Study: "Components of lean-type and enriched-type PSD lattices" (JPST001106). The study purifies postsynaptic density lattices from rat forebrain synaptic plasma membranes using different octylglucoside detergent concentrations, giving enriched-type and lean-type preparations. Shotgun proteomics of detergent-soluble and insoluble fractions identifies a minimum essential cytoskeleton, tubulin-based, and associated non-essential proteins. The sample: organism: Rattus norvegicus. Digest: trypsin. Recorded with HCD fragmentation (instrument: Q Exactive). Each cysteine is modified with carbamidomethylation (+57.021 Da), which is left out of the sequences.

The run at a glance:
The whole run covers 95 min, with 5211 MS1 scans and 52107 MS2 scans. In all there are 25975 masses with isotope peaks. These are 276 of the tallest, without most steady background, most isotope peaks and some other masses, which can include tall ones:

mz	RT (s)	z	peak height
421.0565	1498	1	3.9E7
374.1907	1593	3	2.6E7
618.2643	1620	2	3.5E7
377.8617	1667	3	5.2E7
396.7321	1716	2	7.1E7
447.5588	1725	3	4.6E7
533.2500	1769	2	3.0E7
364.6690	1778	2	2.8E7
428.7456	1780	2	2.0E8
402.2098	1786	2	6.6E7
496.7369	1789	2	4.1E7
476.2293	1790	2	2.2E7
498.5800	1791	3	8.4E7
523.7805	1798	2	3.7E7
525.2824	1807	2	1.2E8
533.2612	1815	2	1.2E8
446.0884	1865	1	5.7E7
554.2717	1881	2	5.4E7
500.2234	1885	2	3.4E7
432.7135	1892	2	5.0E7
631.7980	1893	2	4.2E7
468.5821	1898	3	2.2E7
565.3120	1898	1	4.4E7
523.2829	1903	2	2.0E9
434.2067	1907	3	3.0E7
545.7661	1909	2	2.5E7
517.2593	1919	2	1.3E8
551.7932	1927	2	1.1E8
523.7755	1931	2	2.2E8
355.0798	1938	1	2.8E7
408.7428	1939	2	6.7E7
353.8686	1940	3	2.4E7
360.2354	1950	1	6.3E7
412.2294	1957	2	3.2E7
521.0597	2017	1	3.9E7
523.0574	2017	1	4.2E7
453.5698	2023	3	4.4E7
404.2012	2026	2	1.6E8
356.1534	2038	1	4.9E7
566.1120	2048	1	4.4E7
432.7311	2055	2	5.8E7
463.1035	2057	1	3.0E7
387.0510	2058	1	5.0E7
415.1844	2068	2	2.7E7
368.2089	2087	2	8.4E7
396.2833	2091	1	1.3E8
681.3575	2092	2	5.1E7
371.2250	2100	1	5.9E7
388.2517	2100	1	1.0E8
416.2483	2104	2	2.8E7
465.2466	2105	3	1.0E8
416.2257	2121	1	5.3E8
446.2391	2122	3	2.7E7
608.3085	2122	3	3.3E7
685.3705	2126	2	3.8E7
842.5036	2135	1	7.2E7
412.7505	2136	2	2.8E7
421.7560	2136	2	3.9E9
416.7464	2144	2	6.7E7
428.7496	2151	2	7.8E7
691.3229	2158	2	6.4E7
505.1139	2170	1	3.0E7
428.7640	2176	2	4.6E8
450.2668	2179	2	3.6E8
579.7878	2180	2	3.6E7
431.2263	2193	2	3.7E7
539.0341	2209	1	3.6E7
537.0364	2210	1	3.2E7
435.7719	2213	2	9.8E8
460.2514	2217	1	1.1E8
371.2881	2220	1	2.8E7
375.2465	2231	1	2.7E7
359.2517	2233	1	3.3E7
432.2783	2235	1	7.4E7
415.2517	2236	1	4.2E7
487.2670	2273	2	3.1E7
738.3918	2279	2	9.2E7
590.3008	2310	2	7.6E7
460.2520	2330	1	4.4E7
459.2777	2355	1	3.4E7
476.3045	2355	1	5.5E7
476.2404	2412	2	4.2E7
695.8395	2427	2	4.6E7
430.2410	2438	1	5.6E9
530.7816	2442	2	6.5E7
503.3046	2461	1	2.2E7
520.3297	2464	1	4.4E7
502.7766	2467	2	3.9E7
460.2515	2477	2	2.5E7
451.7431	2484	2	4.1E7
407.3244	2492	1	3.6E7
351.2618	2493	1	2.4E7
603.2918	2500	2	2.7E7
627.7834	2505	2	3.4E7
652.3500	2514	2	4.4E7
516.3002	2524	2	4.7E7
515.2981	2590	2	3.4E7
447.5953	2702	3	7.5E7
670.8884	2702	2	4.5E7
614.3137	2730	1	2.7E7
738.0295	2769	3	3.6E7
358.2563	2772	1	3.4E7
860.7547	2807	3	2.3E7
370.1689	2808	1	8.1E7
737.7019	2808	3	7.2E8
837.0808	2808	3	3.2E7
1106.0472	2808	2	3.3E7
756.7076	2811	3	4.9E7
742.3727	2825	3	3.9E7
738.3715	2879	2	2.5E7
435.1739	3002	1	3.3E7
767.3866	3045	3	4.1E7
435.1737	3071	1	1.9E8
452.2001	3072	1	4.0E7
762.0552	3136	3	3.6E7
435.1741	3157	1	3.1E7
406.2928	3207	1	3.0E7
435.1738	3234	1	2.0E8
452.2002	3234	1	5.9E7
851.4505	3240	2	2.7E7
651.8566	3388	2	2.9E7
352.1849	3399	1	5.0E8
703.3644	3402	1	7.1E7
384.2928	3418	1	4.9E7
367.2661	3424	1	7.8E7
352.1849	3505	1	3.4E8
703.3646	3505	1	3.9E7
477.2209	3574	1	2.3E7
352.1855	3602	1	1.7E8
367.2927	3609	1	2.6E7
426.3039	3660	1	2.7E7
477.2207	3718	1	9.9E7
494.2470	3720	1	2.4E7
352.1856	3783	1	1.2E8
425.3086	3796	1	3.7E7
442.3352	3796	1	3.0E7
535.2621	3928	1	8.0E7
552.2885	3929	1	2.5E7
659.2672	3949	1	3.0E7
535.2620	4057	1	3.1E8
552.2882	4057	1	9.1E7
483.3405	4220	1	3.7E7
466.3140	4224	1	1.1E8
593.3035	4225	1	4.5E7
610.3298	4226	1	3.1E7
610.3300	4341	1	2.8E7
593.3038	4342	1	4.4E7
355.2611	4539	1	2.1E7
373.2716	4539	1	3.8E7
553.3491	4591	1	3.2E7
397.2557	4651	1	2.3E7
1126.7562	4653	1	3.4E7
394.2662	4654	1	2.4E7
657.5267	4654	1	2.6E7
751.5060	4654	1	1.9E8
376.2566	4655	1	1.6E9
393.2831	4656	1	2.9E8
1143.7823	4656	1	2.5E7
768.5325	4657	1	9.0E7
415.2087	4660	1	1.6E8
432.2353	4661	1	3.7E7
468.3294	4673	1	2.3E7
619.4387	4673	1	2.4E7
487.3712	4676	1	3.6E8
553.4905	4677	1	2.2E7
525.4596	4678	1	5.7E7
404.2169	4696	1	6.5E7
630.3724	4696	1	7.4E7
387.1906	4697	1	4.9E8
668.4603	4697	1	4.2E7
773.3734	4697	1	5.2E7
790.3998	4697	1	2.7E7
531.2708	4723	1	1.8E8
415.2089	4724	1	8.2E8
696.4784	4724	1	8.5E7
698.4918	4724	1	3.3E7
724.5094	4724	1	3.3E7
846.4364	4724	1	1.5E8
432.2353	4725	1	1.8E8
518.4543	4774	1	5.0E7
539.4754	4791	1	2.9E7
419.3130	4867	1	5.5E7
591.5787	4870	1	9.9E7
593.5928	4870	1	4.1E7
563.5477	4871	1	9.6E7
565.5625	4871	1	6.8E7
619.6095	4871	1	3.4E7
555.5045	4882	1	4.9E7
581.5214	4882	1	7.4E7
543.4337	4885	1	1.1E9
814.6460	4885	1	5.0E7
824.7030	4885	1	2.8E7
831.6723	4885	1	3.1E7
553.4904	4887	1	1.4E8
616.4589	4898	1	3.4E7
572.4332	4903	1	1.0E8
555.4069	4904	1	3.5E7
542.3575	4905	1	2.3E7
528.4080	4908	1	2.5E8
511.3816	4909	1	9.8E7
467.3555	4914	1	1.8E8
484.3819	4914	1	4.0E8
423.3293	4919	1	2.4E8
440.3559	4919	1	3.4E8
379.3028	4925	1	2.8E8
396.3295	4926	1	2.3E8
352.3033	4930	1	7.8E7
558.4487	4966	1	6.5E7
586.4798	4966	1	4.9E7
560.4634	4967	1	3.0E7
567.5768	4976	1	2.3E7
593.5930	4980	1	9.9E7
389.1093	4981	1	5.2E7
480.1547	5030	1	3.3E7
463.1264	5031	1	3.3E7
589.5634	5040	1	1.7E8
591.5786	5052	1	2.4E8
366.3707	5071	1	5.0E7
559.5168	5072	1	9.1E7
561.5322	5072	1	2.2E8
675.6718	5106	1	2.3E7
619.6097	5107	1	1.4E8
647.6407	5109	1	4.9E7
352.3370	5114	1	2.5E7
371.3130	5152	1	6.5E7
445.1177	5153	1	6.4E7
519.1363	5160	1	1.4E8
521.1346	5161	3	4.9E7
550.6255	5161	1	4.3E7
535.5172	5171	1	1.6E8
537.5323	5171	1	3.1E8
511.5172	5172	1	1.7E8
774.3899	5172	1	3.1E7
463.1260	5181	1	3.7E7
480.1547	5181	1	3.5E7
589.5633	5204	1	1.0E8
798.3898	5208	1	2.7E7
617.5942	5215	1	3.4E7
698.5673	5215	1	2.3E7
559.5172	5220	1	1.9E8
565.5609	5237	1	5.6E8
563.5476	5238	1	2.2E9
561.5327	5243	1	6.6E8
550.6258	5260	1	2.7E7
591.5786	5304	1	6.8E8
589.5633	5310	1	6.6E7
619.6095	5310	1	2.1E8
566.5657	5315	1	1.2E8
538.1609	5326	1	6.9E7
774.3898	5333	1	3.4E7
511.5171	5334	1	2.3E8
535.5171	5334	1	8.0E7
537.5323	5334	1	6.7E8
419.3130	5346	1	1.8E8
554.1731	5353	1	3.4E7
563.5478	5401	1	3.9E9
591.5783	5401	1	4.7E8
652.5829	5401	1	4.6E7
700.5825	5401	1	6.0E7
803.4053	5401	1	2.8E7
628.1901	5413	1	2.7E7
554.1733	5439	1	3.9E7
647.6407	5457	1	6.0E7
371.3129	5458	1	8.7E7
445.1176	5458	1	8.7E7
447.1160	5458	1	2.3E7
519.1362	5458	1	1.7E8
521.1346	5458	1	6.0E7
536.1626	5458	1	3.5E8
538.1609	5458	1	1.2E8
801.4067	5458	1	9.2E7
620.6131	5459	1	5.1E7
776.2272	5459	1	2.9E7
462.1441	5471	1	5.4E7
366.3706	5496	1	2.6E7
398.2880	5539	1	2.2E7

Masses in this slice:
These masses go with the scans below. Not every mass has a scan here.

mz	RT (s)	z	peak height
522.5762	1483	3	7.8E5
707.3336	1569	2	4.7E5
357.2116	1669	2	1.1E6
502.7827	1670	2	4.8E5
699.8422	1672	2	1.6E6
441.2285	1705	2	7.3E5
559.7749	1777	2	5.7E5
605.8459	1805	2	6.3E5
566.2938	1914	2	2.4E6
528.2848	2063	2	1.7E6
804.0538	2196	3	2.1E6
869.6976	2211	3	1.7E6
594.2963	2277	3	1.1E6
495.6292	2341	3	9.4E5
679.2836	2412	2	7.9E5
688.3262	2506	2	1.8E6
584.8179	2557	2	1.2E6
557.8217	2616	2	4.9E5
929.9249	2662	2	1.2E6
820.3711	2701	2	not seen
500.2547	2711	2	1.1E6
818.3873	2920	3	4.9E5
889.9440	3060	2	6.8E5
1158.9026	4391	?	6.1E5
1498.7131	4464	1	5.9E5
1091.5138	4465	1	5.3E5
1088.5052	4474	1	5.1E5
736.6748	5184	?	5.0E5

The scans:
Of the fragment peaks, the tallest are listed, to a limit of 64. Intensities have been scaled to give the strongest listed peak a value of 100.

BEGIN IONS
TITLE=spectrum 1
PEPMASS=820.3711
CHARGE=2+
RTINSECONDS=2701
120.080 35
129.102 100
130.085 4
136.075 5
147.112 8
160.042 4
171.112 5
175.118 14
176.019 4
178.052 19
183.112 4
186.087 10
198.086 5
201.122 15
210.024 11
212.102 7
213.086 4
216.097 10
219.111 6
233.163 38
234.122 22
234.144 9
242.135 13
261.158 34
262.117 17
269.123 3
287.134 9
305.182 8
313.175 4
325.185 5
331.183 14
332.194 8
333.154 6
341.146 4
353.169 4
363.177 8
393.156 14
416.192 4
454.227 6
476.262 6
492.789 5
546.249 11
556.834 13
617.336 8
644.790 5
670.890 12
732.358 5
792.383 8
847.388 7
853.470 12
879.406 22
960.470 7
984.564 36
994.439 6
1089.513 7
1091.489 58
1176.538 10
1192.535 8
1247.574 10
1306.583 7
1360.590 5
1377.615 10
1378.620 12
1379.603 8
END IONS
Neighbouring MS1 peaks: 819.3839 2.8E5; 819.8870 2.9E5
Assignment: NFMASELDDNAGLSR - secure
Peak assignments: 120.080 is F immonium | 175.118 is y1 | 234.122 is a2 | 262.117 is b2 | 393.156 is b3 | 617.336 is y6 | 732.358 is y7 | 847.388 is y8 | 960.470 is y9 | 1089.513 is y10 | 1176.538 is y11 | 1247.574 is y12 | 1360.590 is b13-H2O

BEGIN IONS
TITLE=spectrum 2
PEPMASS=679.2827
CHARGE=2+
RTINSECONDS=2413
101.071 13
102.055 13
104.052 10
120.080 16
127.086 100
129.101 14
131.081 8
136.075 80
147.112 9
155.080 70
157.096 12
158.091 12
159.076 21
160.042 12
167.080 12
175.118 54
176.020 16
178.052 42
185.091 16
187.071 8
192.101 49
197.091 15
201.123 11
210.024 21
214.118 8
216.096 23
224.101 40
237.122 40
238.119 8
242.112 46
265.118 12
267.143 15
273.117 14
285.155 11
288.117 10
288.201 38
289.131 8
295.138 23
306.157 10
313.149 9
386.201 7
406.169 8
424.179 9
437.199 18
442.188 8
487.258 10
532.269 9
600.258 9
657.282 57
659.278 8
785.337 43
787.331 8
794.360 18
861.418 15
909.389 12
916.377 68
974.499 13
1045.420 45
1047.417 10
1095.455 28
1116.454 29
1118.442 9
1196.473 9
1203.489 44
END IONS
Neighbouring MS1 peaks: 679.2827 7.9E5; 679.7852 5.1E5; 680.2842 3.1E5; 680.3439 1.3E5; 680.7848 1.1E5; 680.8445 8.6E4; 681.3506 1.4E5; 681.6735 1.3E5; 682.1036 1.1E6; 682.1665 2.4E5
Assignment: GPSAEMQGYMMR - secure
Peak assignments: 101.071 is Q immonium | 102.055 is E immonium | 104.052 is M immonium | 127.086 is a2 | 131.081 is internal SA-CO | 136.075 is Y immonium | 155.080 is b2 | 157.096 is internal PS-CO | 158.091 is y1-NH3 | 159.076 is internal SA | 167.080 is internal PS-H2O | 175.118 is y1 | 185.091 is internal PS | 214.118 is a3 | 224.101 is b3-H2O | 242.112 is b3 | 285.155 is a4 | 288.117 is internal SAE | 289.131 is y2-NH3 | 295.138 is b4-H2O | 306.157 is y2 | 313.149 is b4 | 424.179 is b5-H2O | 437.199 is y3 | 442.188 is b5 | 600.258 is y4 | 657.282 is y5 | 785.337 is y6 | 916.377 is y7 | 1045.420 is y8 | 1116.454 is y9 | 1203.489 is y10

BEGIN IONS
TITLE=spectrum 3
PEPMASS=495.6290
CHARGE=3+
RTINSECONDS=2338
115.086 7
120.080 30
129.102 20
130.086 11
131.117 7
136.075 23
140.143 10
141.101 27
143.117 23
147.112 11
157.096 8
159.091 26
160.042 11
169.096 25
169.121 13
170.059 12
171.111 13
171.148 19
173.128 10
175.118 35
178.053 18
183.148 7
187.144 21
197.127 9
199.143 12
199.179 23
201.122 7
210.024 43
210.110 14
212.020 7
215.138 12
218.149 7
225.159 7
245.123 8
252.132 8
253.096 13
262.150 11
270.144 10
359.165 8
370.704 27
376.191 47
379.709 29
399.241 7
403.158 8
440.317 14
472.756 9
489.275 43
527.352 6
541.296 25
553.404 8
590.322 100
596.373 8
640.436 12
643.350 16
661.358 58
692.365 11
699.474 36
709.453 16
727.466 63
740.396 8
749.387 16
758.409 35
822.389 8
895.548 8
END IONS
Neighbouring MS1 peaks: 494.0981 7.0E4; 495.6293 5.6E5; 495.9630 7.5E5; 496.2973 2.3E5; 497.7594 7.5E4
Assignment: LLGAQLLSGGLINSK via the M+1 peak - outside chance
Peak assignments: 129.102 is y1-H2O | 130.086 is y1-NH3 | 147.112 is y1 | 199.179 is a2 | 379.709 is y8-NH3 2+ | 596.373 is b6 | 709.453 is b7 | 758.409 is y8-NH3

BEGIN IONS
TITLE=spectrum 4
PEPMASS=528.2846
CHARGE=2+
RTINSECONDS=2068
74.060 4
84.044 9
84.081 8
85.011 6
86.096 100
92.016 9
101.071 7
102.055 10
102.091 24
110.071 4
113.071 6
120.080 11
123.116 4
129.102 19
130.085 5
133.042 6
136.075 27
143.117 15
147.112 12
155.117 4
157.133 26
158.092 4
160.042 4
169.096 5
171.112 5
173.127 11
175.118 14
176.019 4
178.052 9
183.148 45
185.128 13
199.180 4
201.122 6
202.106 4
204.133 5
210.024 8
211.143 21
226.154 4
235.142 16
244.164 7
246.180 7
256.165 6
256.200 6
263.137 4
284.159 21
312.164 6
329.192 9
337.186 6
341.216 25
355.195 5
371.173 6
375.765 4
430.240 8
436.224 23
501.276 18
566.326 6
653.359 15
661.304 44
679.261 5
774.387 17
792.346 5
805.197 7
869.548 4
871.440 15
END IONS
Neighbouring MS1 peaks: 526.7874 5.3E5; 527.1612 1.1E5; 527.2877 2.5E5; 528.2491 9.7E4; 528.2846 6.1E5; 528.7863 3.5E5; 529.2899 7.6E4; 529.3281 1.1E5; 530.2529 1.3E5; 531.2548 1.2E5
Assignment: IAPLCATPGR - secure
Peak assignments: 74.060 is T immonium | 86.096 is L/I immonium | 133.042 is C(cam) immonium | 157.133 is a2 | 158.092 is y1-NH3 | 175.118 is y1 | 185.128 is b2 | 312.164 is y3-NH3 | 329.192 is y3 | 371.173 is internal PLC | 430.240 is y4 | 436.224 is y8 2+ | 501.276 is y5 | 661.304 is y6 | 774.387 is y7 | 871.440 is y8

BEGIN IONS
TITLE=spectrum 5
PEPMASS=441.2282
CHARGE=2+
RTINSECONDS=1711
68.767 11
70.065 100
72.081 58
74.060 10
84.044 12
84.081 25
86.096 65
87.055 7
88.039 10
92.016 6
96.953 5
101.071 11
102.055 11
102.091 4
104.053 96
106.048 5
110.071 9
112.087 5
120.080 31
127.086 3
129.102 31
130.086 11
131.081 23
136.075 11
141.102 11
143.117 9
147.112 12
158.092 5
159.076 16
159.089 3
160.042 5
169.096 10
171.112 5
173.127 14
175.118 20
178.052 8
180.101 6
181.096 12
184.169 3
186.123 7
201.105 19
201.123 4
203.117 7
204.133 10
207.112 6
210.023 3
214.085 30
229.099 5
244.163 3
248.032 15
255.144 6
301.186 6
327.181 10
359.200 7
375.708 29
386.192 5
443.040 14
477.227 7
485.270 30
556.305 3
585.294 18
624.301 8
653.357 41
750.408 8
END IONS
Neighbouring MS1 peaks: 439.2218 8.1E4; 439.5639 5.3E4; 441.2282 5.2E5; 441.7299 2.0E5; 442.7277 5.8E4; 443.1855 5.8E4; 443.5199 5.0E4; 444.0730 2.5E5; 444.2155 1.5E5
Assignment: MPPAPSGPK - secure
Peak assignments: 70.065 is P immonium | 84.081 is K-NH3 immonium | 104.053 is M immonium | 129.102 is y1-H2O | 130.086 is y1-NH3 | 147.112 is y1 | 201.105 is a2 | 229.099 is b2 | 244.163 is y2 | 301.186 is y3 | 327.181 is y7 2+ | 375.708 is y8 2+ | 485.270 is y5 | 556.305 is y6 | 653.357 is y7 | 750.408 is y8

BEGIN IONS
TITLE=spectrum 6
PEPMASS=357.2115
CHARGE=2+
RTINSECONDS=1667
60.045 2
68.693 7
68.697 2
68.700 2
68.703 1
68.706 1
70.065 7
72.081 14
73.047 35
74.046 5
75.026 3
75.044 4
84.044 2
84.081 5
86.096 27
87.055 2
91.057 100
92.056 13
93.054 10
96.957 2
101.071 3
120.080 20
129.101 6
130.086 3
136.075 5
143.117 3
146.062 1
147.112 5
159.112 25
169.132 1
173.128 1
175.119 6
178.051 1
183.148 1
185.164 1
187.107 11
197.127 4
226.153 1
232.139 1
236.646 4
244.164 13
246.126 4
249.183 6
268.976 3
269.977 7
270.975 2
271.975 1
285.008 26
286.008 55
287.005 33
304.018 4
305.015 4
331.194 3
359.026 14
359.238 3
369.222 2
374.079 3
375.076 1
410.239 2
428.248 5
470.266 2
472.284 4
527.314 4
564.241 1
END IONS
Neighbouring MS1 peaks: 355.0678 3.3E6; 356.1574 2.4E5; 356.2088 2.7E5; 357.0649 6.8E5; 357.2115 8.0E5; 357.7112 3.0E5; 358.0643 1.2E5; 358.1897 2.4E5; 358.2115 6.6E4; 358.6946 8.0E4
Assignment: TLAPSPK - probable
Peak assignments: 60.045 is S immonium | 70.065 is P immonium | 84.081 is K-NH3 immonium | 86.096 is L/I immonium | 129.101 is y1-H2O | 130.086 is y1-NH3 | 147.112 is y1 | 197.127 is b2-H2O | 226.153 is y2-H2O | 244.164 is y2 | 331.194 is y3 | 410.239 is y4-H2O | 428.248 is y4

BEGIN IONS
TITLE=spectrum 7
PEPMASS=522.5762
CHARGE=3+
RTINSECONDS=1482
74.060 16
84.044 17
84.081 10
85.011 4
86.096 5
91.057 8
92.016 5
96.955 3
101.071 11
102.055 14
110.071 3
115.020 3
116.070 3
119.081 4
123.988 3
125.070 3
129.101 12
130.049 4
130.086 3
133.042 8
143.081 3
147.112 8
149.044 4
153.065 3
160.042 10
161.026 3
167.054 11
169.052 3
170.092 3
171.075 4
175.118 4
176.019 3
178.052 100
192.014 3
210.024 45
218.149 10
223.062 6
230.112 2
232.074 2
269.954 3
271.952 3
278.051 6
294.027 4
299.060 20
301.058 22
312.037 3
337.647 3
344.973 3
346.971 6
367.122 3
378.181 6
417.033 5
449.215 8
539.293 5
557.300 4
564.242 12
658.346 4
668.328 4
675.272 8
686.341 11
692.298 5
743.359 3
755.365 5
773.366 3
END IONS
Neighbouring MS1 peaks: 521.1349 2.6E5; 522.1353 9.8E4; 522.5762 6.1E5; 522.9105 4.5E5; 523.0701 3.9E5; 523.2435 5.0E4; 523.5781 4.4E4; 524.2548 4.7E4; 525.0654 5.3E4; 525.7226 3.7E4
Assignment: ELRGTESTQDACAK - secure
Peak assignments: 74.060 is y1 2+ | 84.044 is E-H2O immonium | 84.081 is K-NH3 immonium | 86.096 is L/I immonium | 101.071 is Q immonium | 102.055 is a1 | 129.101 is y1-H2O | 130.086 is y1-NH3 | 133.042 is C(cam) immonium | 147.112 is y1 | 218.149 is y2 | 337.647 is y6-H2O 2+ | 378.181 is y3 | 449.215 is y4 | 539.293 is b5-H2O | 557.300 is b5 | 564.242 is y5 | 658.346 is a6 | 668.328 is b6-H2O | 675.272 is y6-NH3 | 686.341 is b6 | 692.298 is y6 | 755.365 is b7-H2O | 773.366 is b7

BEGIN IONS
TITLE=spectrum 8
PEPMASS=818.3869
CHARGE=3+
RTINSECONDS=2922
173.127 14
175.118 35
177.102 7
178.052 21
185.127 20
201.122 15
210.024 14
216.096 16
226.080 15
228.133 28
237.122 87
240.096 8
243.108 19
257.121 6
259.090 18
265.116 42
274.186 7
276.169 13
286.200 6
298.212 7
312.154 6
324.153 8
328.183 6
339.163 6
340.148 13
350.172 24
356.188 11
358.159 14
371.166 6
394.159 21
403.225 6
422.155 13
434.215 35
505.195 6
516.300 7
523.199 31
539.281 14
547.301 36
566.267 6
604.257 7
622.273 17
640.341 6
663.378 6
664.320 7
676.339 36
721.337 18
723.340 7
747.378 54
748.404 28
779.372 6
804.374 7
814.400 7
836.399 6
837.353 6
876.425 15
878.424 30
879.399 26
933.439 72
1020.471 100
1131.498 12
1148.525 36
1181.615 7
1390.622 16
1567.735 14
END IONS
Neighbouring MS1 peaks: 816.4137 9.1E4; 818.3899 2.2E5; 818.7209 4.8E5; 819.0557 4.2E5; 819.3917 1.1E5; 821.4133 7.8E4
Assignment: TYEEVQSIINQQSGEAEICVR - secure
Peak assignments: 173.127 is internal SI-CO | 175.118 is y1 | 201.122 is internal SI | 216.096 is internal QS | 228.133 is internal VQ | 237.122 is a2 | 243.108 is internal NQ | 257.121 is internal QQ | 259.090 is internal EE | 265.116 is b2 | 274.186 is y2 | 340.148 is internal EEV-H2O | 356.188 is internal INQ | 358.159 is internal EEV | 371.166 is internal NQQ | 394.159 is b3 | 422.155 is internal YEE | 434.215 is y3 | 505.195 is b4-H2O | 523.199 is b4 | 547.301 is y4 | 604.257 is b5-H2O | 622.273 is b5 | 676.339 is y5 | 747.378 is y6 | 837.353 is b7 | 876.425 is y7 | 933.439 is y8 | 1020.471 is y9 | 1131.498 is y10-NH3 | 1148.525 is y10 | 1390.622 is y12

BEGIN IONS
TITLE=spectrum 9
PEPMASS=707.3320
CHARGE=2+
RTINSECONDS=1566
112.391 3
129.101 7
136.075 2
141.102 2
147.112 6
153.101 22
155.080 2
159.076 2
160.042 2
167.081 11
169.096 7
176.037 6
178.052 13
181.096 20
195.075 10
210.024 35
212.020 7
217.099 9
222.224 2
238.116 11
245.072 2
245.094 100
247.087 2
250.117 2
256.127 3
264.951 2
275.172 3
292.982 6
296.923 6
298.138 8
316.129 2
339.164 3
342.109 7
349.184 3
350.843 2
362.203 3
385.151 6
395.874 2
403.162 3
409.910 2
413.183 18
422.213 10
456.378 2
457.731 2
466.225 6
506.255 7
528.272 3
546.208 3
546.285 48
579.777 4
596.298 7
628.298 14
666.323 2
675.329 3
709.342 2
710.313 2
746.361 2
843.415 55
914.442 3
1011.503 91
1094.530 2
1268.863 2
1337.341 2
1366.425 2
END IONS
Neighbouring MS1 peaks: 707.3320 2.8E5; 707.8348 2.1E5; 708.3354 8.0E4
Assignment: ASPM(+15.99)PAPAEPSSQK - secure
Peak assignments: 129.101 is y1-H2O | 141.102 is internal PA-CO | 147.112 is y1 | 159.076 is b2 | 169.096 is internal PA | 217.099 is internal PM(+15.99)-CO | 238.116 is b3-H2O | 245.094 is internal PM(+15.99) | 256.127 is b3 | 275.172 is y2 | 298.138 is internal PAE | 316.129 is internal M(+15.99)PA | 339.164 is b4-CH4SO | 362.203 is y3 | 385.151 is b4-H2O | 403.162 is b4 | 413.183 is internal PM(+15.99)PA | 422.213 is y8 2+ | 457.731 is y9 2+ | 466.225 is internal PAPAE | 506.255 is y10 2+ | 528.272 is y5-H2O | 546.285 is y5 | 579.777 is y11 2+ | 596.298 is y12-CH4SO 2+ | 628.298 is y12 2+ | 675.329 is y6 | 746.361 is y7 | 843.415 is y8 | 914.442 is y9 | 1011.503 is y10

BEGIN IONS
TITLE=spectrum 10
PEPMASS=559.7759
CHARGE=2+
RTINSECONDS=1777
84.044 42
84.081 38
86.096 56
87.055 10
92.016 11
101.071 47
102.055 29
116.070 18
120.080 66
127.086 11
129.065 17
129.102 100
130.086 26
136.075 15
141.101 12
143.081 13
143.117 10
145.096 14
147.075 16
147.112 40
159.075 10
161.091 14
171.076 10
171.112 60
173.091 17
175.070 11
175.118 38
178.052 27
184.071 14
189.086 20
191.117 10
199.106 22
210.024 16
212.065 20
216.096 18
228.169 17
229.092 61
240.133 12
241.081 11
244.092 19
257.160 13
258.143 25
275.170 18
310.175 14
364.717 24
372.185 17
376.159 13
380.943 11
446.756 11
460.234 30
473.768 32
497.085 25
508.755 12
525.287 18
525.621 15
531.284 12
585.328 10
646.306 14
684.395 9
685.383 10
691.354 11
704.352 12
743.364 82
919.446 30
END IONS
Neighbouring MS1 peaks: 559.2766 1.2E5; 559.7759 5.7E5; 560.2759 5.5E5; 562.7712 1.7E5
Assignment: TPPMVTTDQK via the M+1 peak - secure
Peak assignments: 84.044 is Q-NH3 immonium | 84.081 is K-NH3 immonium | 101.071 is Q immonium | 129.102 is y1-H2O | 130.086 is y1-NH3 | 147.112 is y1 | 171.112 is a2 | 199.106 is b2 | 257.160 is y2-H2O | 258.143 is y2-NH3 | 275.170 is y2 | 372.185 is y3-H2O | 460.234 is y8 2+ | 508.755 is y9 2+ | 691.354 is y6 | 919.446 is y8

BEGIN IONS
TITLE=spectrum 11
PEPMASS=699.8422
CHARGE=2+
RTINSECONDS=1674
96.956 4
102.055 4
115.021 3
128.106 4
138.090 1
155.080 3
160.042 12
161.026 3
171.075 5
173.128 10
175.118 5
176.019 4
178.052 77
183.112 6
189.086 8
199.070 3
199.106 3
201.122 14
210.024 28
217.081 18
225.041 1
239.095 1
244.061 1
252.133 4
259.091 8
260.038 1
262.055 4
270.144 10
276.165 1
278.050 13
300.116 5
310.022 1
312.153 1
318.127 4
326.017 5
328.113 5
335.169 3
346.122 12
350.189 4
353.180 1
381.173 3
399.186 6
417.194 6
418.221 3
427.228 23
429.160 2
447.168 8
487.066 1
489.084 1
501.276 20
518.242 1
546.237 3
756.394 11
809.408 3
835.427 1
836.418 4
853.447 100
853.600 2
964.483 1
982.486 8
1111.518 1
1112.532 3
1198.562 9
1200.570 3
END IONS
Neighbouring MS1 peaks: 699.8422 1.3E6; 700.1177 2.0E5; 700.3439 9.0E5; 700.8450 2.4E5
Assignment: VTSEEPGPTPQTR - secure
Peak assignments: 102.055 is E immonium | 155.080 is internal PG | 171.075 is internal TS-H2O | 173.128 is a2 | 175.118 is y1 | 183.112 is b2-H2O | 189.086 is internal TS | 199.070 is internal SE-H2O | 199.106 is internal PT | 201.122 is b2 | 217.081 is internal SE | 252.133 is internal PGP | 259.091 is internal EE | 270.144 is b3-H2O | 276.165 is y2 | 300.116 is internal TSE-H2O | 318.127 is internal TSE | 328.113 is internal SEE-H2O | 346.122 is internal SEE | 350.189 is y6 2+ | 353.180 is internal PGPT | 381.173 is internal EPGP | 399.186 is b4-H2O | 417.194 is b4 | 418.221 is y8-H2O 2+ | 427.228 is y8 2+ | 447.168 is internal TSEE | 501.276 is y4 | 518.242 is a5 | 546.237 is b5 | 756.394 is y7 | 835.427 is y8-H2O | 836.418 is y8-NH3 | 853.447 is y8 | 964.483 is y9-H2O | 982.486 is y9 | 1111.518 is y10 | 1198.562 is y11

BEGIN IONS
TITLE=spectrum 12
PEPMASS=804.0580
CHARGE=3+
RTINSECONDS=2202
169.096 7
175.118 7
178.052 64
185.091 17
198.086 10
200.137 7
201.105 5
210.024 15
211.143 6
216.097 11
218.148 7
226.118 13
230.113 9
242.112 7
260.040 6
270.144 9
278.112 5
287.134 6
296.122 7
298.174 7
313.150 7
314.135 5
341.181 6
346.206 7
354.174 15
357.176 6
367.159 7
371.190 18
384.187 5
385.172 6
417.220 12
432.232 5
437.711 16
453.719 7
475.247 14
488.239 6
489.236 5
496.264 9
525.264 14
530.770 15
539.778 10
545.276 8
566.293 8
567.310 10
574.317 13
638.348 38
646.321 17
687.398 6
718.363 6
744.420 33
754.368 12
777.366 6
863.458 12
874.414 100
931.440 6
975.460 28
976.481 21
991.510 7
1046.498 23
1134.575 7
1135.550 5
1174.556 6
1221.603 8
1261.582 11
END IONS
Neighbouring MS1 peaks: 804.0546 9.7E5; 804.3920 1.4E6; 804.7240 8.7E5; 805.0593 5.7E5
Assignment: LPSPTAAPQQSASQATPMTQGQGR - secure
Peak assignments: 175.118 is y1 | 211.143 is b2 | 270.144 is internal PTA | 287.134 is internal QSA | 298.174 is b3 | 341.181 is internal PTAA | 354.174 is internal PQQ | 357.176 is internal SPTA | 417.220 is y4 | 437.711 is y8 2+ | 488.239 is y9 2+ | 525.264 is internal PSPTAA | 545.276 is y5 | 566.293 is internal PTAAPQ | 567.310 is b6 | 638.348 is b7 | 646.321 is y6 | 777.366 is y7 | 863.458 is b9 | 874.414 is y8 | 975.460 is y9 | 991.510 is b10 | 1046.498 is y10 | 1174.556 is y11 | 1261.582 is y12

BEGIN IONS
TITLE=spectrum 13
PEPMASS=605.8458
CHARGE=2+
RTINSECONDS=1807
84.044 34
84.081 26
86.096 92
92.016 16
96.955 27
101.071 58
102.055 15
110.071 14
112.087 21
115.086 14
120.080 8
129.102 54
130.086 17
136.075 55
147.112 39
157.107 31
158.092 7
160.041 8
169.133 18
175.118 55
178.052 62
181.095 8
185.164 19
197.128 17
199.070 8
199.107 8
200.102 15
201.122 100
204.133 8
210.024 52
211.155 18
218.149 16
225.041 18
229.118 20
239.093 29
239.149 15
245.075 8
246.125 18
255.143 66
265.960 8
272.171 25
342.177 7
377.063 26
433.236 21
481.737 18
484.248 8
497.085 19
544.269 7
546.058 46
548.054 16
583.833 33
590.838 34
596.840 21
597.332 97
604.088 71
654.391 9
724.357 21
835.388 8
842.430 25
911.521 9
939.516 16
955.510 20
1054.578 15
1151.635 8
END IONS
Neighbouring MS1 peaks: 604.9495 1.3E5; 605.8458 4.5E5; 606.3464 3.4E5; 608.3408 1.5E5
Assignment: RVLPTSPTSPR - secure
Peak assignments: 86.096 is L/I immonium | 112.087 is R-NH3 immonium | 157.107 is y1-H2O | 158.092 is y1-NH3 | 175.118 is y1 | 239.149 is b2-NH3 | 255.143 is y2-NH3 | 272.171 is y2 | 342.177 is y3-NH3 | 596.840 is precursor-H2O 2+ | 597.332 is precursor-NH3 2+ | 654.391 is b6 | 842.430 is y8 | 911.521 is a9 | 939.516 is b9 | 955.510 is y9 | 1054.578 is y10

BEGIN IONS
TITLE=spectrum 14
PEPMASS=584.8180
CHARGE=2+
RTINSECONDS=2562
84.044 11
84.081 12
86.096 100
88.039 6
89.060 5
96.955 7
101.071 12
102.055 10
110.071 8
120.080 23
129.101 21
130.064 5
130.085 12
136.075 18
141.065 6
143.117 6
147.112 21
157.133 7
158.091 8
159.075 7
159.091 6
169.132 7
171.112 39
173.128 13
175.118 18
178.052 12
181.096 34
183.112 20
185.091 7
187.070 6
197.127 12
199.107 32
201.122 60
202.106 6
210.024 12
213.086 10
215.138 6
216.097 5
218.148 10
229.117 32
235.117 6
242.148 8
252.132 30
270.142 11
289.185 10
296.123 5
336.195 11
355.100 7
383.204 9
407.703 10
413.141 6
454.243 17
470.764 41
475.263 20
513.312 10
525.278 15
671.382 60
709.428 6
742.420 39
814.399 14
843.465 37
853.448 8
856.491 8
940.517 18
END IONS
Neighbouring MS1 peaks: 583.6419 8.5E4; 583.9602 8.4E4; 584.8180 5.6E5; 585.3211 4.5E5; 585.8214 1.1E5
Assignment: LDPTAPVWAAK - secure
Peak assignments: 84.081 is K-NH3 immonium | 86.096 is L/I immonium | 88.039 is D immonium | 129.101 is y1-H2O | 130.085 is y1-NH3 | 147.112 is y1 | 159.091 is W immonium | 169.132 is internal PV-CO | 171.112 is internal PT-CO | 181.096 is internal PT-H2O | 185.091 is internal DP-CO | 197.127 is internal PV | 199.107 is internal PT | 201.122 is a2 | 213.086 is internal DP | 218.148 is y2 | 229.117 is b2 | 252.132 is internal PTA-H2O | 270.142 is internal PTA | 289.185 is y3 | 336.195 is y6 2+ | 383.204 is internal PVW | 454.243 is internal APVW | 470.764 is y9 2+ | 475.263 is y4 | 525.278 is internal PVWAA | 671.382 is y6 | 742.420 is y7 | 843.465 is y8 | 940.517 is y9

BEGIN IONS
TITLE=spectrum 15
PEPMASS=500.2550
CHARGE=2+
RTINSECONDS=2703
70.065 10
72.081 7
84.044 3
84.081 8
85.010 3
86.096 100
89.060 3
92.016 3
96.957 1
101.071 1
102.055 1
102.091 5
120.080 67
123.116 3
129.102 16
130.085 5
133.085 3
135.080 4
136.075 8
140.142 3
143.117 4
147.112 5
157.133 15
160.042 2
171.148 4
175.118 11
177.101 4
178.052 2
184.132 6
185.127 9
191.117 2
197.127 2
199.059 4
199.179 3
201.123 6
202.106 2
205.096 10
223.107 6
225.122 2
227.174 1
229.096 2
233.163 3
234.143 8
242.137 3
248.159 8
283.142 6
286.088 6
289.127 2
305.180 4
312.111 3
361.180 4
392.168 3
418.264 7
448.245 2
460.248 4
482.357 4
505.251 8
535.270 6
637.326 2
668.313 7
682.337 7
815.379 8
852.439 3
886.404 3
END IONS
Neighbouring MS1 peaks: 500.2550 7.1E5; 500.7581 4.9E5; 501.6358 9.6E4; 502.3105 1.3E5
Assignment: FGLFSAETK - probable
Peak assignments: 84.044 is E-H2O immonium | 84.081 is K-NH3 immonium | 86.096 is L/I immonium | 102.055 is E immonium | 120.080 is F immonium | 129.102 is y1-H2O | 130.085 is y1-NH3 | 147.112 is y1 | 177.101 is a2 | 205.096 is b2 | 248.159 is y2 | 535.270 is y5 | 682.337 is y6 | 852.439 is y8

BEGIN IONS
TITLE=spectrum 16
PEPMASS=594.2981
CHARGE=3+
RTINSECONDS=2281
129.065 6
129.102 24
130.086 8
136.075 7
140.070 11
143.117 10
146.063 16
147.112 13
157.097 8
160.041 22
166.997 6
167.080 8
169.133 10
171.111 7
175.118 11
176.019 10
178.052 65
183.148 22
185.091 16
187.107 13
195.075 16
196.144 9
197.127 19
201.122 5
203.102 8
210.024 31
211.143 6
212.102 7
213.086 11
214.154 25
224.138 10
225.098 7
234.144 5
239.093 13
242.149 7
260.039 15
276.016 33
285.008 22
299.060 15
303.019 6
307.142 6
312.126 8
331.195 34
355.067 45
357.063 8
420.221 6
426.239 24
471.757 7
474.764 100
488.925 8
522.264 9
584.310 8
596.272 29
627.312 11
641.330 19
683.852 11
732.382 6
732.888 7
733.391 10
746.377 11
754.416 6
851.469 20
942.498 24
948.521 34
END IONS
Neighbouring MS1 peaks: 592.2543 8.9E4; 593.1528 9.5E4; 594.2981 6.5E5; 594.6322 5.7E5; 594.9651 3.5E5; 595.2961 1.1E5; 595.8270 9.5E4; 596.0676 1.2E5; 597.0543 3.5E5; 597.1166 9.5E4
Assignment: ETSPISSHPVTWQPSK - secure
Peak assignments: 129.102 is y1-H2O | 130.086 is y1-NH3 | 147.112 is y1 | 157.097 is y3-H2O 2+ | 203.102 is a2 | 213.086 is b2-H2O | 234.144 is y2 | 331.195 is y3 | 471.757 is y8 2+ | 627.312 is y11 2+ | 683.852 is y12 2+ | 732.382 is y13 2+ | 732.888 is y13 2+ 13C | 733.391 is y13 2+ 13C2 | 746.377 is y6 | 942.498 is y8

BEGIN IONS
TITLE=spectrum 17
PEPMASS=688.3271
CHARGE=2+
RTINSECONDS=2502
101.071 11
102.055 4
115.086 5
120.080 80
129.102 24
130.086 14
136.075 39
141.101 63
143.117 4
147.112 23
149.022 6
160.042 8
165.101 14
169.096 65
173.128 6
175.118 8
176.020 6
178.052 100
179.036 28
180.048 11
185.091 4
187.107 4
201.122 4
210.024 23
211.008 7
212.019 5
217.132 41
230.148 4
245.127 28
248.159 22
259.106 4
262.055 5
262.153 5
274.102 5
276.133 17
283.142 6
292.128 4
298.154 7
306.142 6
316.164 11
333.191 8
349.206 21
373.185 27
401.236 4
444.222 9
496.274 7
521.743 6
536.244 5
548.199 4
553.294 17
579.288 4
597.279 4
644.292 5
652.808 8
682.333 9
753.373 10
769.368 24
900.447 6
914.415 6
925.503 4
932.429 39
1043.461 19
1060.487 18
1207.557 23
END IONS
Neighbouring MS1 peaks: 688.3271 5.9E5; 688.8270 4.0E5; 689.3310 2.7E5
Assignment: APFQYSEGFTTK - secure
Peak assignments: 101.071 is Q immonium | 102.055 is E immonium | 120.080 is F immonium | 129.102 is y1-H2O | 130.086 is y1-NH3 | 136.075 is Y immonium | 141.101 is a2 | 147.112 is y1 | 169.096 is b2 | 217.132 is internal PF-CO | 230.148 is y2-H2O | 245.127 is internal PF | 248.159 is y2 | 274.102 is internal SEG | 276.133 is internal FQ | 292.128 is internal QY | 298.154 is b3-H2O | 306.142 is internal GFT | 316.164 is b3 | 349.206 is y3 | 373.185 is internal PFQ | 444.222 is b4 | 496.274 is y4 | 521.743 is y9-H2O 2+ | 536.244 is internal PFQY | 553.294 is y5 | 644.292 is y11-NH3 2+ | 652.808 is y11 2+ | 682.333 is y6 | 769.368 is y7 | 914.415 is y8-H2O | 932.429 is y8 | 1043.461 is y9-NH3 | 1060.487 is y9 | 1207.557 is y10

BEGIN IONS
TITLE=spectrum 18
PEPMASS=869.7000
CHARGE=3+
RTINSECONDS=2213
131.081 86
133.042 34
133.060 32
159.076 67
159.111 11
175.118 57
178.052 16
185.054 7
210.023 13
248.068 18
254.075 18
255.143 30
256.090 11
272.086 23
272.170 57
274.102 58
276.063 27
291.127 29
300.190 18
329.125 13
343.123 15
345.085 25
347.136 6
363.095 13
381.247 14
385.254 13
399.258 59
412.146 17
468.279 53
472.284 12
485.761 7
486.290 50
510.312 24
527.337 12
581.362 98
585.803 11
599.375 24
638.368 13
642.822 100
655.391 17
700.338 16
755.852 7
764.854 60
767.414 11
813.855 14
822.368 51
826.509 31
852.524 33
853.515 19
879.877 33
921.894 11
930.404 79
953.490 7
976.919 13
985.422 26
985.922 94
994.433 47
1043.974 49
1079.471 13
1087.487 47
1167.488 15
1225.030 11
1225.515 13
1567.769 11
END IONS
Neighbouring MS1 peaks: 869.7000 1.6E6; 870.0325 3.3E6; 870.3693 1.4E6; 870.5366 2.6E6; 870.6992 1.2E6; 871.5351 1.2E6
Assignment: SADCSVQTDDEDNAEWEQPVRR - secure
Peak assignments: 131.081 is a2 | 133.042 is C(cam) immonium | 159.076 is b2 | 175.118 is y1 | 248.068 is internal CS | 256.090 is b3-H2O | 274.102 is b3 | 276.063 is internal DC | 329.125 is internal CSV-H2O | 345.085 is internal DCS-H2O | 347.136 is internal CSV | 363.095 is internal DCS | 485.761 is y7 2+ | 510.312 is y4-NH3 | 527.337 is y4 | 585.803 is y9 2+ | 638.368 is y5-NH3 | 642.822 is y10 2+ | 655.391 is y5 | 700.338 is y11 2+ | 755.852 is y12-H2O 2+ | 764.854 is y12 2+ | 767.414 is y6-NH3 | 813.855 is y13-NH3 2+ | 822.368 is y13 2+ | 879.877 is y14 2+ | 921.894 is y15-NH3 2+ | 930.404 is y15 2+ | 953.490 is y7-NH3 | 985.422 is y16-H2O 2+ | 985.922 is y16-NH3 2+ | 994.433 is y16 2+ | 1043.974 is y17 2+ | 1087.487 is y18 2+ | 1167.488 is y19 2+

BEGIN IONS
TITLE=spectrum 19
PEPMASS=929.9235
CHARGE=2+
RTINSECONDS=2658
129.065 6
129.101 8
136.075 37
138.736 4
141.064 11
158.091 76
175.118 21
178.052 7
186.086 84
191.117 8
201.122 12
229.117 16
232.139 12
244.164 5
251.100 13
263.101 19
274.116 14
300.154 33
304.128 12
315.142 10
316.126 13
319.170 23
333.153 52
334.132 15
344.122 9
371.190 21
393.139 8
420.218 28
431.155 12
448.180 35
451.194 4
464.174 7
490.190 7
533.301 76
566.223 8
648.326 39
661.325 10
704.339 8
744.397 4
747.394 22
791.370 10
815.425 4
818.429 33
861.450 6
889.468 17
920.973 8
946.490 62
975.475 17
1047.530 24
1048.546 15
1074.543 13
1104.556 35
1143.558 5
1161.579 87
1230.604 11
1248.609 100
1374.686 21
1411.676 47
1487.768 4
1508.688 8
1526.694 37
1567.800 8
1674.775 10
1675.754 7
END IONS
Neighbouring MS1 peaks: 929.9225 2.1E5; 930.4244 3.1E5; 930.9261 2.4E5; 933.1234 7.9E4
Assignment: NAFDYSGGTGAAVDLTSGR - secure
Peak assignments: 129.065 is internal GA | 136.075 is Y immonium | 158.091 is a2 | 175.118 is y1 | 186.086 is b2 | 201.122 is internal DL-CO | 229.117 is internal DL | 232.139 is y2 | 251.100 is internal YS | 263.101 is internal FD | 315.142 is b3-H2O | 316.126 is b3-NH3 | 319.170 is y3 | 333.153 is b3 | 420.218 is y4 | 431.155 is b4-NH3 | 448.180 is b4 | 533.301 is y5 | 648.326 is y6 | 747.394 is y7 | 818.429 is y8 | 889.468 is y9 | 946.490 is y10 | 1047.530 is y11 | 1104.556 is y12 | 1143.558 is y13-H2O | 1161.579 is y13 | 1230.604 is y14-H2O | 1248.609 is y14 | 1411.676 is y15 | 1508.688 is y16-H2O | 1526.694 is y16

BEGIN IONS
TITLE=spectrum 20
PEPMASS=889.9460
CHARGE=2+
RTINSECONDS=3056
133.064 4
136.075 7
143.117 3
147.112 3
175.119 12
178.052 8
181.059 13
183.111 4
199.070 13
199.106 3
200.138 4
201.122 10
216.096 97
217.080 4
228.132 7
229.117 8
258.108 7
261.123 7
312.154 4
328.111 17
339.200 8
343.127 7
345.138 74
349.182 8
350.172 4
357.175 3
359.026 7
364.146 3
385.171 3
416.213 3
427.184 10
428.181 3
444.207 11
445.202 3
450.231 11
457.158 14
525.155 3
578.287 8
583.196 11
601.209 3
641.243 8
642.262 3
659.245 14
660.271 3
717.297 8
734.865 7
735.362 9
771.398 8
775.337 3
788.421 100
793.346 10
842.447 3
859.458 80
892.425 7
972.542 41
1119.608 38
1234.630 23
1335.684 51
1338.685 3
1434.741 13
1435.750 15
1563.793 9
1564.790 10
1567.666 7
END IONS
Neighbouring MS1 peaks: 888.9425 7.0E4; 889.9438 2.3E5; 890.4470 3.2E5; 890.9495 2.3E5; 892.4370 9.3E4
Assignment: SQEVTDFLAPLQTSSR - secure
Peak assignments: 175.119 is y1 | 183.111 is internal VT-H2O | 199.070 is b2-NH3 | 201.122 is internal VT | 216.096 is b2 | 217.080 is internal TD | 229.117 is internal EV | 258.108 is internal QE | 328.111 is b3-NH3 | 339.200 is internal PLQ | 345.138 is b3 | 349.182 is y3 | 357.175 is internal QEV | 364.146 is internal TDF | 416.213 is a4 | 427.184 is b4-NH3 | 444.207 is b4 | 450.231 is y4 | 578.287 is y5 | 642.262 is b6-H2O | 771.398 is y7-NH3 | 788.421 is y7 | 859.458 is y8 | 972.542 is y9 | 1119.608 is y10 | 1234.630 is y11 | 1335.684 is y12 | 1434.741 is y13 | 1435.750 is y13 13C | 1563.793 is y14 | 1564.790 is y14 13C

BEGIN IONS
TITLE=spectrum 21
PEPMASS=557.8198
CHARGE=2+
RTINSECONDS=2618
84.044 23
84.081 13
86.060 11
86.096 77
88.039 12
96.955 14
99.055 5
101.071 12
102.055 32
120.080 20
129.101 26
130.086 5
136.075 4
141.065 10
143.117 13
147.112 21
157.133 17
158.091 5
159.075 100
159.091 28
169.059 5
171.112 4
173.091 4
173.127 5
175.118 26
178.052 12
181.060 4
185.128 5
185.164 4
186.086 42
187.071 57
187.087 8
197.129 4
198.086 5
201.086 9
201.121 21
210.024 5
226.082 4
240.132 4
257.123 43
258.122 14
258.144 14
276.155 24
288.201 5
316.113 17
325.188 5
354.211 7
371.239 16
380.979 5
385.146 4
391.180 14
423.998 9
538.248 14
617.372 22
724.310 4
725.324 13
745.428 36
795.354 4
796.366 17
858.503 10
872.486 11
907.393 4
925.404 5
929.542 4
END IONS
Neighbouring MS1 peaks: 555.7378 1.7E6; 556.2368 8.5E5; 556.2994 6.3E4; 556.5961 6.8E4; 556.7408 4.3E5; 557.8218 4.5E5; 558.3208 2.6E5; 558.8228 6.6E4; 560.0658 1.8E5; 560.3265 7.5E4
Assignment: ANAIQFVPVR - secure
Peak assignments: 84.044 is Q-NH3 immonium | 86.096 is L/I immonium | 101.071 is Q immonium | 120.080 is F immonium | 158.091 is a2 | 169.059 is b2-NH3 | 175.118 is y1 | 186.086 is b2 | 257.123 is b3 | 354.211 is y3-NH3 | 371.239 is y3 | 617.372 is y5 | 745.428 is y6 | 858.503 is y7 | 929.542 is y8

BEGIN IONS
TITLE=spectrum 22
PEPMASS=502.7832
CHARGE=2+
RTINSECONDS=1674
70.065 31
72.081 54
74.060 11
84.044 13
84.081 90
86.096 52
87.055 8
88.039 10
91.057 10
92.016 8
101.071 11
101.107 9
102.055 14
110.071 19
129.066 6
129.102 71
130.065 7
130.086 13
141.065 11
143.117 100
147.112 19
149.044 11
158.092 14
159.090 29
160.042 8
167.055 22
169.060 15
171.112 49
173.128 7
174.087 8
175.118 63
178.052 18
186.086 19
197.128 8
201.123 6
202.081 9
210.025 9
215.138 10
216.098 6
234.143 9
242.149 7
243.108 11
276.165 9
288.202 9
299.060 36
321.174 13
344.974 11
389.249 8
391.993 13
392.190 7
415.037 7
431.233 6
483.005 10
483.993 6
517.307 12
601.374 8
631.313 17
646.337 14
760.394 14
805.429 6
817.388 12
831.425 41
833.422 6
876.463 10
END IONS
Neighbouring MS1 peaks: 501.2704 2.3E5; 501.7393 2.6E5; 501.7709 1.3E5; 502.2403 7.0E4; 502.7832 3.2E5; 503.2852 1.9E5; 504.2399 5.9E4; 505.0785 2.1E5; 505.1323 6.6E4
Assignment: KAELEISSK - probable
Peak assignments: 84.044 is E-H2O immonium | 84.081 is K-NH3 immonium | 86.096 is L/I immonium | 101.107 is a1 | 102.055 is E immonium | 129.102 is y1-H2O | 130.086 is y1-NH3 | 147.112 is y1 | 234.143 is y2 | 321.174 is y3 | 805.429 is y7 | 876.463 is y8
Likely co-fragmented peptide: AVANEQLTR, charge 2, m/z 501.27; its peaks: 171.112 is b2 | 175.118 is y1 | 242.149 is b3 | 276.165 is y2 | 389.249 is y3 | 517.307 is y4 | 760.394 is y6 | 831.425 is y7

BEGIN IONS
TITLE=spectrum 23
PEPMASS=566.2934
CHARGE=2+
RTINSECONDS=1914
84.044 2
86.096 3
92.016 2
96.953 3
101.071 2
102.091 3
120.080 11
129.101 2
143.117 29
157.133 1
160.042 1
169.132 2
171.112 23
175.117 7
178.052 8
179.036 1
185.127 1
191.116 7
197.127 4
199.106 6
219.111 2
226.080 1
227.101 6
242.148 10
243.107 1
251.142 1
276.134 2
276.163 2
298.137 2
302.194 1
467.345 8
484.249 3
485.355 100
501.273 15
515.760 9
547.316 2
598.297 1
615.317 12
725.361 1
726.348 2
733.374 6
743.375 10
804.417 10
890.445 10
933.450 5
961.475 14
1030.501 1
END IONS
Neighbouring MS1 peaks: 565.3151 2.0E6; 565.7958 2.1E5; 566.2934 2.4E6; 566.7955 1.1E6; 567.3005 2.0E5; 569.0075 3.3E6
Assignment: AVAFQNPQTR - secure
Peak assignments: 84.044 is Q-NH3 immonium | 101.071 is Q immonium | 120.080 is F immonium | 143.117 is a2 | 171.112 is b2 | 175.117 is y1 | 191.116 is internal AF-CO | 219.111 is internal AF | 242.148 is b3 | 243.107 is internal QN | 276.134 is internal FQ | 276.163 is y2 | 484.249 is y4-NH3 | 501.273 is y4 | 598.297 is y5-NH3 | 615.317 is y5 | 725.361 is y6-H2O | 726.348 is y6-NH3 | 743.375 is y6 | 890.445 is y7 | 961.475 is y8

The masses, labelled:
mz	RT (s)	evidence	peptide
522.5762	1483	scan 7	ELRGTESTQDACAK
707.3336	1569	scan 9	ASPM(+15.99)PAPAEPSSQK
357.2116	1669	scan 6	TLAPSPK
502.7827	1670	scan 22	KAELEISSK
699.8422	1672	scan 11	VTSEEPGPTPQTR
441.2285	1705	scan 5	MPPAPSGPK
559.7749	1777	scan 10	TPPMVTTDQK via the M+1 peak
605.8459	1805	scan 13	RVLPTSPTSPR
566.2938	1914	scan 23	AVAFQNPQTR
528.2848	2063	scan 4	IAPLCATPGR
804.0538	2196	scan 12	LPSPTAAPQQSASQATPMTQGQGR
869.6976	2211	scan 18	SADCSVQTDDEDNAEWEQPVRR
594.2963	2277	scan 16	ETSPISSHPVTWQPSK
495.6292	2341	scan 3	LLGAQLLSGGLINSK via the M+1 peak (only a guess)
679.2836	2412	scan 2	GPSAEMQGYMMR
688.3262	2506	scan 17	APFQYSEGFTTK
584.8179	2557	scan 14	LDPTAPVWAAK
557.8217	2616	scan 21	ANAIQFVPVR
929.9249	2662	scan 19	NAFDYSGGTGAAVDLTSGR
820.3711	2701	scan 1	NFMASELDDNAGLSR
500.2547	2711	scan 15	FGLFSAETK
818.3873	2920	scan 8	TYEEVQSIINQQSGEAEICVR
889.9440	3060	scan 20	SQEVTDFLAPLQTSSR
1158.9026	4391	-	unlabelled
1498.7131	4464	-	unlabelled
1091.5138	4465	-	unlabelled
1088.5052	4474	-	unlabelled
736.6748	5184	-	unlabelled